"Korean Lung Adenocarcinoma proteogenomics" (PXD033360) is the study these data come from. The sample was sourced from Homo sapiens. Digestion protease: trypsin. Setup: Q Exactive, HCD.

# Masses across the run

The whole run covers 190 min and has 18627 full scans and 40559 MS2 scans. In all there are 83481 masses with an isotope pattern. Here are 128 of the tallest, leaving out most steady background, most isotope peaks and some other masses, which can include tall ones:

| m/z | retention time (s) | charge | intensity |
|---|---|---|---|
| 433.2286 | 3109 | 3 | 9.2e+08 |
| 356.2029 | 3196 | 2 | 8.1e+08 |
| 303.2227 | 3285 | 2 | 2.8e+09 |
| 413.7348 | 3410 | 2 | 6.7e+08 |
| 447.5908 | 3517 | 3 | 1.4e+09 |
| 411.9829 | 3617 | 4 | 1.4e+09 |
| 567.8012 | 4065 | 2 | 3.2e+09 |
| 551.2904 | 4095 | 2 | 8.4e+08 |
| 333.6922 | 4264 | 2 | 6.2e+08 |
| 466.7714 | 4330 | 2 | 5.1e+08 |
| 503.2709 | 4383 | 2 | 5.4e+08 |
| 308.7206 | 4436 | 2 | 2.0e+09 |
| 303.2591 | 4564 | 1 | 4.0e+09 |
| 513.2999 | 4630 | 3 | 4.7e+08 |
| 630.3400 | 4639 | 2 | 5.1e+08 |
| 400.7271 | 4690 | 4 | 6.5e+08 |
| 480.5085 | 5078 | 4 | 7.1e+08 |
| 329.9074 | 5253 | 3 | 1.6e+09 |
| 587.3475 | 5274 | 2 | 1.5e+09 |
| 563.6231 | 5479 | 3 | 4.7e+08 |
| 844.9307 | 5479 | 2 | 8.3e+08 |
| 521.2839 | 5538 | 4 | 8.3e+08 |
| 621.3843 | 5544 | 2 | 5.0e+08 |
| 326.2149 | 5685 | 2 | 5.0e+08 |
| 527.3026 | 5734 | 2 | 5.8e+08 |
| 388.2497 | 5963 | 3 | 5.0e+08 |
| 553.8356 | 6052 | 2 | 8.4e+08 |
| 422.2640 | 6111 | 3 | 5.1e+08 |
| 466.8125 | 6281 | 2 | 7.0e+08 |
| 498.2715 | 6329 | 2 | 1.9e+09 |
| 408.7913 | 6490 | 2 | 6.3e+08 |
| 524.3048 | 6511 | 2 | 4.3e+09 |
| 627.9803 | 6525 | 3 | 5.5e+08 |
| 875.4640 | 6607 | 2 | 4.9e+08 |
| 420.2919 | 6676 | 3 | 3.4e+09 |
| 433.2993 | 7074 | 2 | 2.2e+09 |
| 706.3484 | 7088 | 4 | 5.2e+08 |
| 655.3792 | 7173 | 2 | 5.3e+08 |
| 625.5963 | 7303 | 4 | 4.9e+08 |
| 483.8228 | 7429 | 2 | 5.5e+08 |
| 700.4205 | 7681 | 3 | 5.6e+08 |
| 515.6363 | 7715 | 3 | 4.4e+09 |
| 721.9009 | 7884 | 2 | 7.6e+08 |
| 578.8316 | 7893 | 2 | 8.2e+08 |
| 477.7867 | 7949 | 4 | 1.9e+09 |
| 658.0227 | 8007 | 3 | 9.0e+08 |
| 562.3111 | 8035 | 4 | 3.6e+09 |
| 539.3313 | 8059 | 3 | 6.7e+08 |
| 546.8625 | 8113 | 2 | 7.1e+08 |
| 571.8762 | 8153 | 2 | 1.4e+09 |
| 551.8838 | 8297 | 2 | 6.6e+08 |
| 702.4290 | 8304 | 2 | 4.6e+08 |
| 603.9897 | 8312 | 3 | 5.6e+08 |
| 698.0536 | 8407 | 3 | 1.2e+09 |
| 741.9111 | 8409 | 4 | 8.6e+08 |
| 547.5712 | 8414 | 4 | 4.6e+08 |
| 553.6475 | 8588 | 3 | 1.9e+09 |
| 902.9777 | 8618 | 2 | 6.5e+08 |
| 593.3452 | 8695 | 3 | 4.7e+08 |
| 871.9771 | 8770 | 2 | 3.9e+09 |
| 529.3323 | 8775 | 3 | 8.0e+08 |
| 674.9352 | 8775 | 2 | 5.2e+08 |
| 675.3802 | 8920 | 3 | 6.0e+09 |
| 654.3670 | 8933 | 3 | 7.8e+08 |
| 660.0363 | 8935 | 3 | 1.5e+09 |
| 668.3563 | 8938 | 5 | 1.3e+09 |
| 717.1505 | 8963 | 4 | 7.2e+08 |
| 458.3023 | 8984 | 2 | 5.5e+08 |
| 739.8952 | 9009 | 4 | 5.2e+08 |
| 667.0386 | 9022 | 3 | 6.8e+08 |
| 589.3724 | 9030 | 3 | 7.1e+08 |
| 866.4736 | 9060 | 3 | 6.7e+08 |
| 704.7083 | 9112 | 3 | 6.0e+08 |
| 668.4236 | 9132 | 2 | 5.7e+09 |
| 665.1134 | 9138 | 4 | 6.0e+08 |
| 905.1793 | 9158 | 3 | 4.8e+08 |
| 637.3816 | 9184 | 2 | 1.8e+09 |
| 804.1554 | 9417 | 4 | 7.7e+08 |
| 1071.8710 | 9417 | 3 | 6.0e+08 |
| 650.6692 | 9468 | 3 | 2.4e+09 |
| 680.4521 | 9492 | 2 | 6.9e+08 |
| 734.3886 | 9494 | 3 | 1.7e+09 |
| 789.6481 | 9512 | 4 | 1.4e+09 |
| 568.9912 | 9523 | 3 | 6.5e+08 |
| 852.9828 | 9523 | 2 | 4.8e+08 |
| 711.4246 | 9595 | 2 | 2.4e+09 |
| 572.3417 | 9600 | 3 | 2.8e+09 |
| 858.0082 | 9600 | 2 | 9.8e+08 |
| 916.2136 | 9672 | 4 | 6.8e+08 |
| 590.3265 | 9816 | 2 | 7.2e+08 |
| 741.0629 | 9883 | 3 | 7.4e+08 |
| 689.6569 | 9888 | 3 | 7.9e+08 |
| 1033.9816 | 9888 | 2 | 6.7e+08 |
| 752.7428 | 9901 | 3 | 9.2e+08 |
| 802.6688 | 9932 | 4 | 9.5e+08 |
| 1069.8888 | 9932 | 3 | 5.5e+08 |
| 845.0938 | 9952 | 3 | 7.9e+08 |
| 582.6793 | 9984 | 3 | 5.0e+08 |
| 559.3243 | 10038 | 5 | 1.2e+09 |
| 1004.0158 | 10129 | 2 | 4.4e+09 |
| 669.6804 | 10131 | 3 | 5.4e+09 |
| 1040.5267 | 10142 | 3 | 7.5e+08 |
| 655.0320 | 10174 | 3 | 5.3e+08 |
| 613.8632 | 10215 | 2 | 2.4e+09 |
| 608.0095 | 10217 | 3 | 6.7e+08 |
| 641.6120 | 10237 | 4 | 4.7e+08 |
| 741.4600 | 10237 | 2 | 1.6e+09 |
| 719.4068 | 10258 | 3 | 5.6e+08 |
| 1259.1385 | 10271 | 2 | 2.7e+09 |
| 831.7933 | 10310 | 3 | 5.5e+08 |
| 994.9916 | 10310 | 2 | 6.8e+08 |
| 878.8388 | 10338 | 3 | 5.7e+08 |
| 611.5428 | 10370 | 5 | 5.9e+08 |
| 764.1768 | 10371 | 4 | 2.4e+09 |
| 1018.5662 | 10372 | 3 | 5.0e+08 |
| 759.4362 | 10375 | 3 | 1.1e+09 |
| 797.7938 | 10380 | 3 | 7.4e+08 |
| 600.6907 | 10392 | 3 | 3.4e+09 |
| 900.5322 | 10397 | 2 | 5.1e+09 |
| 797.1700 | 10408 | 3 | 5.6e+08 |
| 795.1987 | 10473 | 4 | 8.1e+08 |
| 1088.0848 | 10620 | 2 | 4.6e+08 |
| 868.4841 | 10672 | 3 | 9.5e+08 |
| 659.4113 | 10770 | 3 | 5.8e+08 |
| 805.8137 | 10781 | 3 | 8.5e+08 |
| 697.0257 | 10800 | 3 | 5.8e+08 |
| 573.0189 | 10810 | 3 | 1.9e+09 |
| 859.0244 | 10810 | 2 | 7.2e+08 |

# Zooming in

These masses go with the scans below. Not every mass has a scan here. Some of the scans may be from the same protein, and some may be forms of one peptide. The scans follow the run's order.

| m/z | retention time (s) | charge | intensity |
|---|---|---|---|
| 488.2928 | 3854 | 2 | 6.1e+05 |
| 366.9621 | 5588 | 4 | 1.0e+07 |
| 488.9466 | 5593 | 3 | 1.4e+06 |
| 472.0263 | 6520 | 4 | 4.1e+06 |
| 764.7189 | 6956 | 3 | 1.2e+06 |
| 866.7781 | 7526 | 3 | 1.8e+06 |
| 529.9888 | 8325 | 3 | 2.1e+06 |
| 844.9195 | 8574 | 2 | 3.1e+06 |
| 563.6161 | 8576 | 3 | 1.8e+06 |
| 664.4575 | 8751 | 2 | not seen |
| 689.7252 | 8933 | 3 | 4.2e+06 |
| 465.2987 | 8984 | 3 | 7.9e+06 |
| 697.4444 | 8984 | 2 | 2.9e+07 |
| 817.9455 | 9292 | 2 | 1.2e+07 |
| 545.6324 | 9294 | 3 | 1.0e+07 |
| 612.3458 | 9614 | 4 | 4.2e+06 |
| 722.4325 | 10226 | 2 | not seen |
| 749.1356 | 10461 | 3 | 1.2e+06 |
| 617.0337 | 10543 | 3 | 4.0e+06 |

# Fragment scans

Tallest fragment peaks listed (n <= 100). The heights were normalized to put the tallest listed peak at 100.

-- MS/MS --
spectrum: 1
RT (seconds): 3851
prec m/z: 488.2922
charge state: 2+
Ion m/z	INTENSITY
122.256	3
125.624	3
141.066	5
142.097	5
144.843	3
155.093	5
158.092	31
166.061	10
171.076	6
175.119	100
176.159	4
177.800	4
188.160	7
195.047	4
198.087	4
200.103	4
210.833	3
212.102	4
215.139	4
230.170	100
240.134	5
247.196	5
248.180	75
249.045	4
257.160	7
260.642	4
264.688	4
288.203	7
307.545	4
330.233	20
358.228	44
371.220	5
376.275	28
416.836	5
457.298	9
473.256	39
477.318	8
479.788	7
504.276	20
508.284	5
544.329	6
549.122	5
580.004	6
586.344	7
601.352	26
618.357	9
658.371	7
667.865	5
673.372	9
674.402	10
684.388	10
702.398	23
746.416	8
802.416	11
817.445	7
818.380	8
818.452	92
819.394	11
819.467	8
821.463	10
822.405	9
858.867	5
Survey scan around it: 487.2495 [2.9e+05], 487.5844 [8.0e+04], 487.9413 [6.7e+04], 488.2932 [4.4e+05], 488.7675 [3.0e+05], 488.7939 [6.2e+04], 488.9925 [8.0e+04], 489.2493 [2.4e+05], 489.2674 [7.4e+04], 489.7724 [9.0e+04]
Suggested sequence: [TMT6plex]-QVSGTVR
Confidence: very strong, 98%
Interpreted peaks:
175.12 y1
230.17 intact tag
358.23 b1
158.09 y1-NH3
601.35 b4
702.40 b5
330.23 a1
674.40 a5
684.39 b5-H2O
618.36 y6
457.30 b2
257.16 y2-NH3
544.33 b3

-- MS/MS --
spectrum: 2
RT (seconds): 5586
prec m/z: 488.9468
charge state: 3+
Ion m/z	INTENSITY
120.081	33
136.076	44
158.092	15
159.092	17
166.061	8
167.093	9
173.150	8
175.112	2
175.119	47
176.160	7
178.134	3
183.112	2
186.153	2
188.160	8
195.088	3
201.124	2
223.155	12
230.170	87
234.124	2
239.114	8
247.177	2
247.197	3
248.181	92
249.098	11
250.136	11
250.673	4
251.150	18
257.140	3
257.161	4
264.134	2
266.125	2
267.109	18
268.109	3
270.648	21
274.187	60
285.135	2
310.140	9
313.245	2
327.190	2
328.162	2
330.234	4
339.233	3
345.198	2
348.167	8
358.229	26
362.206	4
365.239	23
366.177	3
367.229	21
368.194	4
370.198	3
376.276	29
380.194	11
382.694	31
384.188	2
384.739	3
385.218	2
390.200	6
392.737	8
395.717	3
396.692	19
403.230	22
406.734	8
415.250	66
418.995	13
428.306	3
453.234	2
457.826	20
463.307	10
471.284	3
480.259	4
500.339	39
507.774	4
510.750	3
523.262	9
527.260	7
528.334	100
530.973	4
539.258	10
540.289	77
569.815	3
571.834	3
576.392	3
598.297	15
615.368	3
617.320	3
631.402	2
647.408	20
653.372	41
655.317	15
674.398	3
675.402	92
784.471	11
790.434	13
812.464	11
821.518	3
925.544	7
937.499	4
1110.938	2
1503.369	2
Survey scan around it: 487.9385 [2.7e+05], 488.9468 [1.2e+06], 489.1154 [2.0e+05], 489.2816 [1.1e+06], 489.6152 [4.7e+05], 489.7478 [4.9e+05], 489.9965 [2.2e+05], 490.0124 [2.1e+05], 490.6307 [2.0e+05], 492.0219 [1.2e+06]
Suggested sequence: [TMT6plex]-QGIFHIHEVR
Confidence: very strong, 99%
Interpreted peaks:
528.33 b3
675.40 b4
230.17 intact tag
540.29 y4
415.25 b2
274.19 y2
175.12 y1
653.37 y5
500.34 a3
120.08 immonium F
358.23 b1
403.23 y3
270.65 y4++
647.41 a4
251.15 internal-HI
267.11 internal-HE
158.09 y1-NH3
790.43 y6
223.16 internal-HI-CO
784.47 a5
812.46 b5
380.19 internal-IHE
249.10 internal-HE-H2O
523.26 y4-NH3
406.73 b5++
239.11 internal-HE-CO
348.17 internal-HEV-H2O
925.54 b6
330.23 a1
937.50 y7
257.16 y2-NH3
366.18 internal-HEV
257.14 internal-FH-CO
395.72 y6++
385.22 y3-H2O
285.14 internal-FH
327.19 y5++

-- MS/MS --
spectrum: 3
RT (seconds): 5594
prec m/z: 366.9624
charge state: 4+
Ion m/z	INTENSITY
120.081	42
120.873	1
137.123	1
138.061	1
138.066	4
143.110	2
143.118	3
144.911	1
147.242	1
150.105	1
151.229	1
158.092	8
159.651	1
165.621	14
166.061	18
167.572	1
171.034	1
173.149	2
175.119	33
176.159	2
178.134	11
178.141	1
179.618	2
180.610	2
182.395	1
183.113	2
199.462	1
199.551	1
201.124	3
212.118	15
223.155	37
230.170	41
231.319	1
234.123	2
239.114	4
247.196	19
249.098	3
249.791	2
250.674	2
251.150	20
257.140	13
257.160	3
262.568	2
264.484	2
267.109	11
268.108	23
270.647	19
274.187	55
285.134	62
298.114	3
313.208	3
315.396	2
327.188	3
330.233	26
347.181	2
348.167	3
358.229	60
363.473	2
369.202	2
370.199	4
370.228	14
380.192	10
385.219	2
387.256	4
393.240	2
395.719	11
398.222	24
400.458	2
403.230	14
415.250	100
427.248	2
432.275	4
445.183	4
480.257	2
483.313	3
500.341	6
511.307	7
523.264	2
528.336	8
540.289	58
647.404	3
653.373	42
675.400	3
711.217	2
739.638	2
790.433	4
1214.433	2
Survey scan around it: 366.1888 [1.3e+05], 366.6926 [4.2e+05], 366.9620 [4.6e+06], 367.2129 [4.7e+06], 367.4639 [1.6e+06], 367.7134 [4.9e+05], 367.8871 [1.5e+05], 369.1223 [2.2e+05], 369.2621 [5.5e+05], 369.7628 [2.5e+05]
The same neutral mass as scan 2, at another charge and at about the same time. Recurring here: scan 2's y2, y3, y4, y4++, y5, y5++, y6 and y6++.
Suggested sequence: [TMT6plex]-QGIFHIHEVR
Confidence: very strong, 99%
Interpreted peaks:
415.25 b2
285.13 internal-FH
358.23 b1
540.29 y4
274.19 y2
120.08 immonium F
653.37 y5
230.17 intact tag
223.16 internal-HI-CO
175.12 y1
330.23 a1
398.22 b2-NH3
251.15 internal-HI
270.65 y4++
403.23 y3
257.14 internal-FH-CO
267.11 internal-HE
395.72 y6++
380.19 internal-IHE
528.34 b3
158.09 y1-NH3
511.31 b3-NH3
500.34 a3
790.43 y6
387.26 a2
239.11 internal-HE-CO
647.40 a4
327.19 y5++
257.16 y2-NH3
675.40 b4
249.10 internal-HE-H2O
385.22 y3-H2O
523.26 y4-NH3

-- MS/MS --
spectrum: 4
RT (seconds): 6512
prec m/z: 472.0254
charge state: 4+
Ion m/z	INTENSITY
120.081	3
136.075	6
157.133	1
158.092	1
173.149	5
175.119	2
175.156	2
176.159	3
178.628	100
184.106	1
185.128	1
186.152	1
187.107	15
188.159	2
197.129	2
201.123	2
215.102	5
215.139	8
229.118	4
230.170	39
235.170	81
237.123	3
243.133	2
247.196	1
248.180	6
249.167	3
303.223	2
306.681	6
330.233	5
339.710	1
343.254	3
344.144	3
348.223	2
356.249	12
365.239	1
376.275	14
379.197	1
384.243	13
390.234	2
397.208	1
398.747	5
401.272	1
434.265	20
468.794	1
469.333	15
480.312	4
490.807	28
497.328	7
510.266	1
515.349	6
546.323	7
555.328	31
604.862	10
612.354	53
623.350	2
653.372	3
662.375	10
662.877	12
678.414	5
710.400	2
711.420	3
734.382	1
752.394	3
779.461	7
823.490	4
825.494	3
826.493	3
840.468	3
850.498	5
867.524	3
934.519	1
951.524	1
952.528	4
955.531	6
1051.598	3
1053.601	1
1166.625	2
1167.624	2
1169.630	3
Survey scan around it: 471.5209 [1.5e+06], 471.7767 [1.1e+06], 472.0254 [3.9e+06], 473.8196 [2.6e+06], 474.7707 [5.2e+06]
Suggested sequence: [TMT6plex]-M[Oxidation]ALDVEIATYRK[TMT6plex] selected as M+1
Confidence: strong, 90%
Interpreted peaks:
612.35 b4-CH4SO
230.17 intact tag
555.33 y7++
490.81 y6++
434.27 y5++
376.28 y1
384.24 b2-CH4SO
662.88 y9++ M+1
604.86 y8++
662.38 y9++
497.33 b3-CH4SO
779.46 y4-NH3
546.32 y7-H2O++
515.35 y2-NH3
136.08 immonium Y
678.41 y3-NH3
850.50 y5-NH3
398.75 y4++
867.52 y5
344.14 internal-DVE
840.47 b6-CH4SO
711.42 b5-CH4SO
653.37 y9-H2O++
710.40 y10-NH3++
390.23 y4-NH3++
348.22 y3++
339.71 y3-NH3++

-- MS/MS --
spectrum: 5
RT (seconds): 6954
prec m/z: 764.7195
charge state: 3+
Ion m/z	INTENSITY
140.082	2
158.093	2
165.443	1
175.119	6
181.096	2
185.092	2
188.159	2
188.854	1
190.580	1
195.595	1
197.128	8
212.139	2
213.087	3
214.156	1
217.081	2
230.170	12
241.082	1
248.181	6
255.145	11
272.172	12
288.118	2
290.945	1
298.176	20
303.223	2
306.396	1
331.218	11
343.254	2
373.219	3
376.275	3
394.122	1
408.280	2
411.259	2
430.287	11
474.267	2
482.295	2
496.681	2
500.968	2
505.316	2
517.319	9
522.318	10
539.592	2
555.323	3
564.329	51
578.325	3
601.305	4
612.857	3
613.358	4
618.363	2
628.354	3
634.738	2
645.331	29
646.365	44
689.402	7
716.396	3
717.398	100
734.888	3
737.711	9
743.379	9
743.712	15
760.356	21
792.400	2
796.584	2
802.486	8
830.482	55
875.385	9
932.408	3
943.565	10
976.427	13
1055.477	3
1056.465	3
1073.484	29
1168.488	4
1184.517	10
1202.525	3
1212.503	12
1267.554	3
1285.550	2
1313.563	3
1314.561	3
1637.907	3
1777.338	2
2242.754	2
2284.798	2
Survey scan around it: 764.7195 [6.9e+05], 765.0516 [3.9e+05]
Suggested sequence: [TMT6plex]-TVSEALLM[Oxidation]EPTDDGNTTPR
Confidence: strong, 90%
Interpreted peaks:
717.40 b5
830.48 b6
646.37 b4
1073.48 y10
645.33 y6
760.36 y7
743.71 precursor-CH4SO+++ M+1
976.43 y9
272.17 y2
230.17 intact tag
255.15 y2-NH3
430.29 b2
331.22 b1
943.57 b7
1184.52 y11-H2O
743.38 precursor-CH4SO+++
517.32 b3
875.39 y8
802.49 a6
689.40 a5
175.12 y1
628.35 b4-H2O
1202.53 y11
1056.47 y10-NH3
1055.48 y10-H2O
373.22 y3
618.36 a4
303.22 a1
158.09 y1-NH3
217.08 internal-SE
474.27 y4
288.12 internal-SEA

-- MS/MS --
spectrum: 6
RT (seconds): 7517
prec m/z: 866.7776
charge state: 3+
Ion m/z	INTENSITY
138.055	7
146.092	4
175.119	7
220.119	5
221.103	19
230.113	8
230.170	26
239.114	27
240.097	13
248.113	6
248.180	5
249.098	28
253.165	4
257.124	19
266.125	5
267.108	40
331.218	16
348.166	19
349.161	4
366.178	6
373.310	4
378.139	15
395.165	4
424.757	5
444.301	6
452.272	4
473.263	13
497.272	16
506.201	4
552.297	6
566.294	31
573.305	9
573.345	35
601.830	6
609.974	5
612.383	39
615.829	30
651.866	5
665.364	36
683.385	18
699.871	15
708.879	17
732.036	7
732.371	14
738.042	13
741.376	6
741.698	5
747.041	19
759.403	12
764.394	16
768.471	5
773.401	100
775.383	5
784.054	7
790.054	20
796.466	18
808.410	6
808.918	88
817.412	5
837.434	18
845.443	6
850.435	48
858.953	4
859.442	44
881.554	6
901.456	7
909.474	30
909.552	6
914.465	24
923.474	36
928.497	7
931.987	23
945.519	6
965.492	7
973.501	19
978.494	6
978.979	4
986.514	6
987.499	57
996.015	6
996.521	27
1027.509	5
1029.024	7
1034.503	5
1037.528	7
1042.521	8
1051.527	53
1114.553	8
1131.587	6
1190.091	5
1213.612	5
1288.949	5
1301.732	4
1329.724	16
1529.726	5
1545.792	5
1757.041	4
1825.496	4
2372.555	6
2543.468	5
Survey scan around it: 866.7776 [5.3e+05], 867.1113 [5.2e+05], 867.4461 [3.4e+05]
Suggested sequence: [TMT6plex]-TIETRDGEVVSEATQQQHEVL
Confidence: very strong, 99%
Interpreted peaks:
773.40 b12++
808.92 b13++
987.50 b16++
1051.53 b17++
850.44 b14-H2O++
859.44 b14++
267.11 internal-HE
665.36 b10++
923.47 b15++
573.35 b3
566.29 b8++
615.83 b9++
249.10 internal-HE-H2O
239.11 internal-HE-CO
230.17 intact tag
914.47 b15-H2O++
348.17 internal-HEV-H2O
257.12 internal-QQ
708.88 b11++
331.22 b1
497.27 y4
1329.72 b10
764.39 b12-H2O++
699.87 b11-H2O++
473.26 b6++
230.11 internal-TQ
1114.55 b8-NH3
1042.52 b17-H2O++
928.50 b6-NH3
444.30 b2
366.18 internal-HEV
978.49 b16-H2O++
945.52 b6
1131.59 b8
1545.79 b12
266.13 internal-QH
978.98 b16-NH3++
395.17 internal-QHE

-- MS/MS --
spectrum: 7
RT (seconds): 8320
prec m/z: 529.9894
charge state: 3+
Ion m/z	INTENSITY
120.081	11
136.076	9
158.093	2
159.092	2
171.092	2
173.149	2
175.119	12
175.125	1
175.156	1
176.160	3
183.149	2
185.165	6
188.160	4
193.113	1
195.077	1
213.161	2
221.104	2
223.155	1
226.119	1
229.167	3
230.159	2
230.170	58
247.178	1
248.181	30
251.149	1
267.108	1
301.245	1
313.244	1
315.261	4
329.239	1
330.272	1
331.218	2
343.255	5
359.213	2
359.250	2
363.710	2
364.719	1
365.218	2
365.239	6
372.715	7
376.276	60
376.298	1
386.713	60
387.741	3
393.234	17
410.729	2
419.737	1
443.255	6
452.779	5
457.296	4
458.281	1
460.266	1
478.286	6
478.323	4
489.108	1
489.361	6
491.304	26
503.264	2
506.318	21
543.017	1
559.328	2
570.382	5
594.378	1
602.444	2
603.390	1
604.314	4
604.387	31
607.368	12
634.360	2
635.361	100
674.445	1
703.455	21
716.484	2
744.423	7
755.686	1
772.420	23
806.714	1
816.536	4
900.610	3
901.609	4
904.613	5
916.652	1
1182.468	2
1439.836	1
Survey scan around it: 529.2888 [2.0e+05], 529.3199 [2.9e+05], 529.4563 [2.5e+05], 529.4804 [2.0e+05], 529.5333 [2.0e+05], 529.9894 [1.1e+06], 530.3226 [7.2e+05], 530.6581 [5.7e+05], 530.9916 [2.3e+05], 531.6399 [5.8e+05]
Suggested sequence: [TMT6plex]-YLEHLVIDK[TMT6plex]
Confidence: very strong, 99%
Interpreted peaks:
635.36 b3
386.71 b4++
376.28 y1
230.17 intact tag
604.39 y3
491.30 y2
772.42 b4
703.46 y4
506.32 b2
393.23 b1
607.37 a3
136.08 immonium Y
744.42 a4
365.24 a1
443.26 b5++
185.17 internal-LV-CO
478.32 a2
816.54 y5
359.25 y1-NH3
213.16 internal-LV
267.11 internal-EH
251.15 internal-HL
223.16 internal-HL-CO

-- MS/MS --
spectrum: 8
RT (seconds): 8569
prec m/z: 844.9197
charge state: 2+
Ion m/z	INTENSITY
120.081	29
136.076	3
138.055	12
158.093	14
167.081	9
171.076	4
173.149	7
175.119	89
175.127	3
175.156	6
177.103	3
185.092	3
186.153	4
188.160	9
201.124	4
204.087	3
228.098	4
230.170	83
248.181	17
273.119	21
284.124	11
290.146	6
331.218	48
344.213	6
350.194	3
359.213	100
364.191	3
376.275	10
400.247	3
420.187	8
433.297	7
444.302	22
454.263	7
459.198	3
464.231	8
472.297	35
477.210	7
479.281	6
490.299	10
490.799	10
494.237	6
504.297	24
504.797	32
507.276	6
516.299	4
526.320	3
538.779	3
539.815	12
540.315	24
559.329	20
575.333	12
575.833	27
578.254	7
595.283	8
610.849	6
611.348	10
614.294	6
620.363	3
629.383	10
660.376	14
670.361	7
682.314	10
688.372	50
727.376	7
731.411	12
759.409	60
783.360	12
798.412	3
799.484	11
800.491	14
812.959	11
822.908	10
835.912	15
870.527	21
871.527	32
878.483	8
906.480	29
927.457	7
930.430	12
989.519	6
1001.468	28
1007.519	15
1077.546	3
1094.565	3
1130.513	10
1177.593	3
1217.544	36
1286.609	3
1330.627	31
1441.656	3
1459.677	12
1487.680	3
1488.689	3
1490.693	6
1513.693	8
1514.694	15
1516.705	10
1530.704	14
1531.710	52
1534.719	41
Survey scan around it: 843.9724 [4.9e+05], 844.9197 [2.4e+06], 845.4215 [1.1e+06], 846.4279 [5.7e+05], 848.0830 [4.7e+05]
Suggested sequence: [TMT6plex]-EISEAFTSTGFDR
Confidence: very strong, 99%
Interpreted peaks:
359.21 b1
175.12 y1
230.17 intact tag
759.41 b5
688.37 b4
331.22 a1
1217.54 y11
472.30 b2
1330.63 y12
906.48 b6
120.08 immonium F
1001.47 y9
444.30 a2
273.12 y2-NH3
559.33 b3
835.91 precursor-H2O++
1007.52 b7
158.09 y1-NH3
660.38 a4
930.43 y8
731.41 a5
783.36 y7
1130.51 y10
682.31 y6
878.48 a6
420.19 y3-NH3
595.28 y5
477.21 y4-NH3
670.36 b4-H2O
578.25 y5-NH3
494.24 y4
290.15 y2
989.52 b7-H2O
201.12 internal-IS
1094.57 b8
1177.59 b9-H2O

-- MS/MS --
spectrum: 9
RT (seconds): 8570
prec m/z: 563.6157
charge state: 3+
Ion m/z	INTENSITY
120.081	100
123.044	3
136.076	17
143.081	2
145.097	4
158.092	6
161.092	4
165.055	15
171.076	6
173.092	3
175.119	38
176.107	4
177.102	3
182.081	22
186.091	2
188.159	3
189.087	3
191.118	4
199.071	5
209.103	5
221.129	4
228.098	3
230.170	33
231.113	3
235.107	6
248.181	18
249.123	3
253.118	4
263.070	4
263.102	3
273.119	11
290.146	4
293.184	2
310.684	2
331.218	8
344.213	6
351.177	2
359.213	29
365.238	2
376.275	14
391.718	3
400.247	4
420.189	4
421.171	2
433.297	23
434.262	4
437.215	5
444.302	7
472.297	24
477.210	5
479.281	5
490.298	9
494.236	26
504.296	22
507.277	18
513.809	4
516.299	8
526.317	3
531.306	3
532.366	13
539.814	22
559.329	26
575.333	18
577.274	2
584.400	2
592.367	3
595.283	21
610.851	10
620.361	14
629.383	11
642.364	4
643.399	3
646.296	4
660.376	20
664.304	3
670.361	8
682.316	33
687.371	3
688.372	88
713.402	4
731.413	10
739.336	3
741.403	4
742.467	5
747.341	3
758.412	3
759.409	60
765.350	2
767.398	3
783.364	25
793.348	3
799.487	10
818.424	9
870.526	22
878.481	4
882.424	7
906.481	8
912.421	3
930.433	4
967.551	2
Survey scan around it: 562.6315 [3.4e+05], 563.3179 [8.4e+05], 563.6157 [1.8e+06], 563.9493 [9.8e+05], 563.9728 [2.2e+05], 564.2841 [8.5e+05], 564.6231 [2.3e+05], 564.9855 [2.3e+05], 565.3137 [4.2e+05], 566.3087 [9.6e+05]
Same neutral mass as scan 8, in a different charge state and at about the same time. Shared peaks include scan 8's b6, y1, y2, y4, y5, y6, y7 and y8.
Suggested sequence: [TMT6plex]-EISEAFTSTGFDR
Confidence: very strong, 99%
Interpreted peaks:
120.08 immonium F
688.37 b4
759.41 b5
175.12 y1
230.17 intact tag
682.32 y6
359.21 b1
494.24 y4
559.33 b3
783.36 y7
472.30 b2
595.28 y5
660.38 a4
273.12 y2-NH3
731.41 a5
670.36 b4-H2O
906.48 b6
331.22 a1
444.30 a2
171.08 internal-TS-H2O
158.09 y1-NH3
235.11 internal-FD-CO
477.21 y4-NH3
437.22 y3
221.13 internal-FT-CO
420.19 y3-NH3
290.15 y2
741.40 b5-H2O
930.43 y8
878.48 a6
161.09 internal-TS-CO
912.42 y8-H2O
231.11 internal-FT-H2O
249.12 internal-FT
189.09 internal-TS
664.30 y6-H2O
263.10 internal-FD
765.35 y7-H2O
421.17 internal-TGFD
577.27 y5-H2O

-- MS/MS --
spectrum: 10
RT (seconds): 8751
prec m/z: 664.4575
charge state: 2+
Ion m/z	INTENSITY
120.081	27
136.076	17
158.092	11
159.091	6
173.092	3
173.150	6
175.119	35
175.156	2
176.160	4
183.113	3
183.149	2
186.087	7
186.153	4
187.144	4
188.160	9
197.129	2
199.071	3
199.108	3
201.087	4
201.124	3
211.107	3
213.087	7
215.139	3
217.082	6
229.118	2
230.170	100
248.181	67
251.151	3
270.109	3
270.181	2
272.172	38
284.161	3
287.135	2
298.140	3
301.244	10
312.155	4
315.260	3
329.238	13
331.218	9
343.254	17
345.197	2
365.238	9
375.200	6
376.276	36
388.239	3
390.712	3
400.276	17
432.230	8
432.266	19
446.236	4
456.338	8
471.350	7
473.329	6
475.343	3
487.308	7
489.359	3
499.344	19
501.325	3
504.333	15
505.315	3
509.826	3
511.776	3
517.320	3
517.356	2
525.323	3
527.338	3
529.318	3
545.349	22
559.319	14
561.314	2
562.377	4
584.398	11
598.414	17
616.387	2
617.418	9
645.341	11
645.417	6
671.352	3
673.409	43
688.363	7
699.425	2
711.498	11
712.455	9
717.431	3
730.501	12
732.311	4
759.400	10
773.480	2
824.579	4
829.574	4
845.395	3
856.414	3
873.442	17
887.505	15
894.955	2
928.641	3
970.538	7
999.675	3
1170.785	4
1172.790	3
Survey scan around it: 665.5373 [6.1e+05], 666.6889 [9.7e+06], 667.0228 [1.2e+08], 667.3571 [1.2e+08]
Suggested sequence: [TMT6plex]-VAVVLIQK[TMT6plex]
Confidence: very strong, 99%
Interpreted peaks:
230.17 intact tag
376.28 y1
499.34 b3
400.28 b2
598.41 b4
504.33 y2
329.24 b1
730.50 y4
711.50 b5
301.24 a1
617.42 y3
487.31 y2-NH3
471.35 a3
829.57 y5
824.58 b6
999.68 y7
928.64 y6

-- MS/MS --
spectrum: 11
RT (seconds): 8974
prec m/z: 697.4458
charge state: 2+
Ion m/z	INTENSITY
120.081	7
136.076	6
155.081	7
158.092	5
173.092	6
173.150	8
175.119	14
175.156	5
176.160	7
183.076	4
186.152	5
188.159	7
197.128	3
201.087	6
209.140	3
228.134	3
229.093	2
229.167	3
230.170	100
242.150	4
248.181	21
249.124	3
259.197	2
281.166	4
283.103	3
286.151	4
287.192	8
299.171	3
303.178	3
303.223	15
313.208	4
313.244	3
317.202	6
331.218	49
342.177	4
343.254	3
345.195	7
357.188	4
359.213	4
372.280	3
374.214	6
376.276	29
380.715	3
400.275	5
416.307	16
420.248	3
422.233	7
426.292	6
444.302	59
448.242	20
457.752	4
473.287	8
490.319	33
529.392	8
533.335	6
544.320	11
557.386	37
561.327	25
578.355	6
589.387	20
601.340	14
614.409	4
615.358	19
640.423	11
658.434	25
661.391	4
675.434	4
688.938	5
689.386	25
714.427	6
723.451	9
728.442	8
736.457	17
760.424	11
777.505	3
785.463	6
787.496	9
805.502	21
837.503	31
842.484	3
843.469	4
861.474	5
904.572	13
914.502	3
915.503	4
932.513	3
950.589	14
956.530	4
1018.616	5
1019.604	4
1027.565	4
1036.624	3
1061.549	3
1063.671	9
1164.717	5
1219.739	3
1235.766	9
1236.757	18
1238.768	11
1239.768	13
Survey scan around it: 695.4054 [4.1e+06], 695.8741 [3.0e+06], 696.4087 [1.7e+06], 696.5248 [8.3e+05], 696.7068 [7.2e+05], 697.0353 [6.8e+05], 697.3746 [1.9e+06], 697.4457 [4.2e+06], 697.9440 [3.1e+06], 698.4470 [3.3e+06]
Suggested sequence: [TMT6plex]-TLITFVNK[TMT6plex]
Confidence: very strong, 99%
Interpreted peaks:
230.17 intact tag
444.30 b2
331.22 b1
557.39 b3
490.32 y2
837.50 y5
376.28 y1
658.43 b4
805.50 b5
589.39 y3
736.46 y4
416.31 a2
303.22 a1
950.59 y6
904.57 b6
640.42 b4-H2O
787.50 b5-H2O
1063.67 y7
529.39 a3
473.29 y2-NH3
120.08 immonium F
426.29 b2-H2O
1018.62 b7
688.94 precursor-NH3++
777.51 a5
249.12 internal-TF

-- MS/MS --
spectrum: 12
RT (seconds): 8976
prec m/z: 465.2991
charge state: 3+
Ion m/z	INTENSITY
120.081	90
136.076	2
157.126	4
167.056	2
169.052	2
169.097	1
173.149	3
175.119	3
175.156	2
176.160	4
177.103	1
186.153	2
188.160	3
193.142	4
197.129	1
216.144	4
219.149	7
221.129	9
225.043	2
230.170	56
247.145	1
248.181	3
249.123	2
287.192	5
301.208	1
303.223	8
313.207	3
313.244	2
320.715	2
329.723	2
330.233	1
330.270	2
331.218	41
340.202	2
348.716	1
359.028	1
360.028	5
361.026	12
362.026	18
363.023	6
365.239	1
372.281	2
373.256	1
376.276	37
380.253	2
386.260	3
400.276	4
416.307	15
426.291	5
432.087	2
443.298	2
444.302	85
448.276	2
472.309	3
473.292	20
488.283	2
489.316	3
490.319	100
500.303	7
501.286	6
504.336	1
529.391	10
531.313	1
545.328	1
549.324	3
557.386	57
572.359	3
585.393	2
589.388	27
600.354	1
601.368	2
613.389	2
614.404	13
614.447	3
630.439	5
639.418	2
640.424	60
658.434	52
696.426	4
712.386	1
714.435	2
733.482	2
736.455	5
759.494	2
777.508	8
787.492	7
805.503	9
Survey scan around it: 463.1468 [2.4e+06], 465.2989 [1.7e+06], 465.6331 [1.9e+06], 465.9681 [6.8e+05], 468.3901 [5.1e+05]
The same neutral mass as scan 11, at another charge and at about the same time. The peaks in common include scan 11's b2, b3, b4, b5, y1, y2, y3 and y4.
Suggested sequence: [TMT6plex]-TLITFVNK[TMT6plex]
Confidence: very strong, 99%
Interpreted peaks:
490.32 y2
120.08 immonium F
444.30 b2
640.42 b4-H2O
557.39 b3
230.17 intact tag
658.43 b4
331.22 b1
376.28 y1
589.39 y3
473.29 y2-NH3
416.31 a2
529.39 a3
805.50 b5
221.13 internal-TF-CO
303.22 a1
777.51 a5
219.15 internal-FV-CO
787.49 b5-H2O
736.46 y4
426.29 b2-H2O
630.44 a4
572.36 y3-NH3
472.31 y2-H2O
249.12 internal-TF
247.15 internal-FV

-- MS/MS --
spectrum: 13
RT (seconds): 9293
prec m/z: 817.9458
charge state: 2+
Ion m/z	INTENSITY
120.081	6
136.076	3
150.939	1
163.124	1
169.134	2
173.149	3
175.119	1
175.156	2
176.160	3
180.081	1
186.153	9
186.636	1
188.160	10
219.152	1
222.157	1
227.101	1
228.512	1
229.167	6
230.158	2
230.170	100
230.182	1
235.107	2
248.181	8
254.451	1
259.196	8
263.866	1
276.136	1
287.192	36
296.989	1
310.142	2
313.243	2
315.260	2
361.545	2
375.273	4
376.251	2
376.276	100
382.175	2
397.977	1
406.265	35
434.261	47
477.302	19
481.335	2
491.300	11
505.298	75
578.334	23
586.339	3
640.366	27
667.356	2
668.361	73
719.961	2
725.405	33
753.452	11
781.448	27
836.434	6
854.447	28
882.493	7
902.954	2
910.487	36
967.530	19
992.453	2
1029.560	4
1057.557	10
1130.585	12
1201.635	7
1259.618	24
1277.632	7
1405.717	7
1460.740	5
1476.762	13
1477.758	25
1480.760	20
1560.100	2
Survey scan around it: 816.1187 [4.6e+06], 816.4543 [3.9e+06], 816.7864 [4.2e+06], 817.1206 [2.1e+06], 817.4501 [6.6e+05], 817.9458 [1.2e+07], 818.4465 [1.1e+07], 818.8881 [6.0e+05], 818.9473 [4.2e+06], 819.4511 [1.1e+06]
Suggested sequence: [TMT6plex]-GFAYIEFSDK[TMT6plex]
Confidence: very strong, 99%
Interpreted peaks:
230.17 intact tag
376.28 y1
505.30 b3
668.36 b4
434.26 b2
287.19 b1
910.49 b6
406.27 a2
725.41 y4
854.45 y5
781.45 b5
640.37 a4
1259.62 b9
578.33 y3
967.53 y6
477.30 a3
1130.59 y7
491.30 y2
753.45 a5
1057.56 b7
259.20 a1
1201.64 y8
882.49 a6
836.43 y5-H2O
120.08 immonium F
1029.56 a7
136.08 immonium Y
235.11 internal-AY
382.18 internal-FAY

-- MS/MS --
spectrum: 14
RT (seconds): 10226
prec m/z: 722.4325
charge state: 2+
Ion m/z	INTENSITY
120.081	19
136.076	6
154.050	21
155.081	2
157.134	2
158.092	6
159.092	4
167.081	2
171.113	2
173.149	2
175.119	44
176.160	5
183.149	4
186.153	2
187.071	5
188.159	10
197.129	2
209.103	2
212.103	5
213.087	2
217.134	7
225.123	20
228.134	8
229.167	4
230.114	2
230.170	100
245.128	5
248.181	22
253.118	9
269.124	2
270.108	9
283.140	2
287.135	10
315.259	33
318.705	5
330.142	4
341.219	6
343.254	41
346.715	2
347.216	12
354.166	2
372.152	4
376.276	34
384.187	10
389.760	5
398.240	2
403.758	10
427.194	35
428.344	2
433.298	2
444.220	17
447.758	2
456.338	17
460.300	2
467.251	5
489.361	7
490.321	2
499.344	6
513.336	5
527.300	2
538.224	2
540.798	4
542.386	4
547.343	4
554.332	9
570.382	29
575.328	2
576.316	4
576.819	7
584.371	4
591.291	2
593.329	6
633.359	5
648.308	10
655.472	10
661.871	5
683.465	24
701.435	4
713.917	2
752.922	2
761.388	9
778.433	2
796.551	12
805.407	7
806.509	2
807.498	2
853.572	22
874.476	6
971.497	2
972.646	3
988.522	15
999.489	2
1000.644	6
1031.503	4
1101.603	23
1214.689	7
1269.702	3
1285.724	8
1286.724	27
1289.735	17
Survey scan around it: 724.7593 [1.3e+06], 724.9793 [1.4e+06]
Suggested sequence: [TMT6plex]-IINLLGFPGDR
Confidence: very strong, 99%
Interpreted peaks:
230.17 intact tag
175.12 y1
343.25 b1
427.19 y4-NH3
315.26 a1
570.38 b3
683.47 b4
1101.60 y10
853.57 b6
120.08 immonium F
456.34 b2
444.22 y4
988.52 y9
796.55 b5
648.31 y6
655.47 a4
270.11 internal-PGD
761.39 y7
228.13 internal-IN
217.13 internal-FP-CO
158.09 y1-NH3
341.22 internal-INL
1000.64 b7
874.48 y8
245.13 internal-FP
542.39 a3
330.14 y3-NH3
972.65 a7
591.29 y5
155.08 internal-PG
713.92 precursor-NH3++
398.24 internal-NLLG
971.50 y9-NH3
171.11 internal-LG
428.34 a2

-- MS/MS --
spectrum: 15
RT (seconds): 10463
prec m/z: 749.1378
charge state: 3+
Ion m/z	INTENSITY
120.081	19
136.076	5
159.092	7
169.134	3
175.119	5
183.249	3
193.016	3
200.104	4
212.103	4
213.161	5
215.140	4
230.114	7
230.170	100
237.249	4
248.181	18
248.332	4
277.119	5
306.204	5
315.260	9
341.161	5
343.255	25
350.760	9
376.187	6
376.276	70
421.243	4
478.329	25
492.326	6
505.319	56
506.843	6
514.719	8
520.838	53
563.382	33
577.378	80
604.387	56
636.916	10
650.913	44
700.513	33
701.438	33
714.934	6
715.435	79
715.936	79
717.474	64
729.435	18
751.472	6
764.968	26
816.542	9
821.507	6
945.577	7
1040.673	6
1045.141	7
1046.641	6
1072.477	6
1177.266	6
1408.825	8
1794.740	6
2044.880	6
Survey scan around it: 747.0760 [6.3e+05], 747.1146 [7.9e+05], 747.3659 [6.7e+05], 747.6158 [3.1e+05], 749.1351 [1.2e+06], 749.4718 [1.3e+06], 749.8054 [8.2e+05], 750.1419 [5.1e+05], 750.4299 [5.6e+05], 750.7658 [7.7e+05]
Suggested sequence: [TMT6plex]-LK[TMT6plex]PWGLFEVLVEK[TMT6plex]
Confidence: very strong, 99%
Interpreted peaks:
230.17 intact tag
577.38 b6++
715.94 b8++ M+1
715.44 b8++
376.28 y1
717.47 y4
505.32 y2
604.39 y3
520.84 b5++
650.91 b7++
700.51 b2
764.97 b9++
343.26 b1
120.08 immonium F
315.26 a1
350.76 b2++
816.54 y5
945.58 y6
159.09 immonium W
376.19 internal-FEV
821.51 b10++
1040.67 b5
492.33 b4++
341.16 internal-PWG
277.12 internal-FE
213.16 internal-VL

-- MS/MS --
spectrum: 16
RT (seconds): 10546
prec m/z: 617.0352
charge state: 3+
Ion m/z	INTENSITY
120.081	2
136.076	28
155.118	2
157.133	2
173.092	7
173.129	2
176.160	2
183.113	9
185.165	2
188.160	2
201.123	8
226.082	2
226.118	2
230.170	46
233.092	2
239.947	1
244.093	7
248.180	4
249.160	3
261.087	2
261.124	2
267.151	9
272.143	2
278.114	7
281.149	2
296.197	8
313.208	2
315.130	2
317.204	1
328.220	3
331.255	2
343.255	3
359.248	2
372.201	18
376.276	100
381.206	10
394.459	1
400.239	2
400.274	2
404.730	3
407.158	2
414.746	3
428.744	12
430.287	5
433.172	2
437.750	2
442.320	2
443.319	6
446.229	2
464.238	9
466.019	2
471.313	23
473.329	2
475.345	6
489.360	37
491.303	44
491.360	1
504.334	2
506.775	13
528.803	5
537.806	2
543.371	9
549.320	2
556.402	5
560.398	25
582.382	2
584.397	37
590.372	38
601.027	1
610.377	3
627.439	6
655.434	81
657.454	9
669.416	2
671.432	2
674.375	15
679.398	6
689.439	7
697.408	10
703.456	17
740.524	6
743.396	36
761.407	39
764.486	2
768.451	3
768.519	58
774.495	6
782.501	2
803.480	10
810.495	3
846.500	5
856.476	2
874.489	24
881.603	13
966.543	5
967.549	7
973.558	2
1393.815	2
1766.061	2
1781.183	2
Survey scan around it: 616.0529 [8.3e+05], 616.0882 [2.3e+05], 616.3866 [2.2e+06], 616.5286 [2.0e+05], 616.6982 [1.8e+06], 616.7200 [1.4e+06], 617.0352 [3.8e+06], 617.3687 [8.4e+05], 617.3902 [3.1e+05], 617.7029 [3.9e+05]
Suggested sequence: [TMT6plex]-M[Oxidation]SPLSIVTALVDK[TMT6plex] selected as M+1
Confidence: very strong, 99%
Interpreted peaks:
376.28 y1
230.17 intact tag
491.30 y2
761.41 b5
590.37 y3
743.40 b5-H2O
874.49 b6
703.46 y4
674.38 b4
697.41 b5-CH4SO
464.24 b2
774.50 y5
846.50 a6
810.50 b6-CH4SO
610.38 b4-CH4SO
446.23 b2-H2O
400.24 b2-CH4SO
856.48 b6-H2O
359.25 y1-NH3
973.56 b7

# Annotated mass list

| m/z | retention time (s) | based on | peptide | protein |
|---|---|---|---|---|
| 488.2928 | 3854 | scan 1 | [TMT6plex]-QVSGTVR | FAM83E |
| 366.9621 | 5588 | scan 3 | [TMT6plex]-QGIFHIHEVR | ACOT9 |
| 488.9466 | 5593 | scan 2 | [TMT6plex]-QGIFHIHEVR | ACOT9 |
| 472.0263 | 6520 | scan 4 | [TMT6plex]-M[Oxidation]ALDVEIATYRK[TMT6plex] selected as M+1 | DES |
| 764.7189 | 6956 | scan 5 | [TMT6plex]-TVSEALLM[Oxidation]EPTDDGNTTPR | SPARCL1 |
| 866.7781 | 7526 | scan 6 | [TMT6plex]-TIETRDGEVVSEATQQQHEVL | DES |
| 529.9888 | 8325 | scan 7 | [TMT6plex]-YLEHLVIDK[TMT6plex] | TGFBRAP1 |
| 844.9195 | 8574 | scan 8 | [TMT6plex]-EISEAFTSTGFDR | BCL2L13 |
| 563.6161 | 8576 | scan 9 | [TMT6plex]-EISEAFTSTGFDR | BCL2L13 |
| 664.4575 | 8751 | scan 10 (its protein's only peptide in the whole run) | [TMT6plex]-VAVVLIQK[TMT6plex] | TRAPPC11 (rests on one peptide) |
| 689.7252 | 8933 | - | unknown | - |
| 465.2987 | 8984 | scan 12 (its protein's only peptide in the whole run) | [TMT6plex]-TLITFVNK[TMT6plex] | PARVA (rests on one peptide) |
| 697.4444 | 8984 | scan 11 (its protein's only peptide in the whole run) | [TMT6plex]-TLITFVNK[TMT6plex] | PARVA (rests on one peptide) |
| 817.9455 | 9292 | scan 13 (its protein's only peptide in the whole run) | [TMT6plex]-GFAYIEFSDK[TMT6plex] | PABPN1 (or a close relative) (rests on one peptide) |
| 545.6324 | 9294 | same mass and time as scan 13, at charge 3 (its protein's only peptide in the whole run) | [TMT6plex]-GFAYIEFSDK[TMT6plex] | PABPN1 (or a close relative) (rests on one peptide) |
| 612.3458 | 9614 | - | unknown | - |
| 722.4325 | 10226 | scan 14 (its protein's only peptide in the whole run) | [TMT6plex]-IINLLGFPGDR | TTC39C (rests on one peptide) |
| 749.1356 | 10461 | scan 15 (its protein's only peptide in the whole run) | [TMT6plex]-LK[TMT6plex]PWGLFEVLVEK[TMT6plex] | SRPK1 (rests on one peptide) |
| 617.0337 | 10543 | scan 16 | [TMT6plex]-M[Oxidation]SPLSIVTALVDK[TMT6plex] selected as M+1 | ACOT9 |

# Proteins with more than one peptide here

- Scans 2, 3 and 16: 2 peptides of Acyl-coenzyme A thioesterase 9, mitochondrial (ACOT9, Q9Y305). These scans cover residues 32-41 and 139-151 of its 439 residues.
- Scans 4 and 6: 2 peptides of Desmin (DES, P17661). These scans cover residues 396-407 and 450-470 of its 470 residues.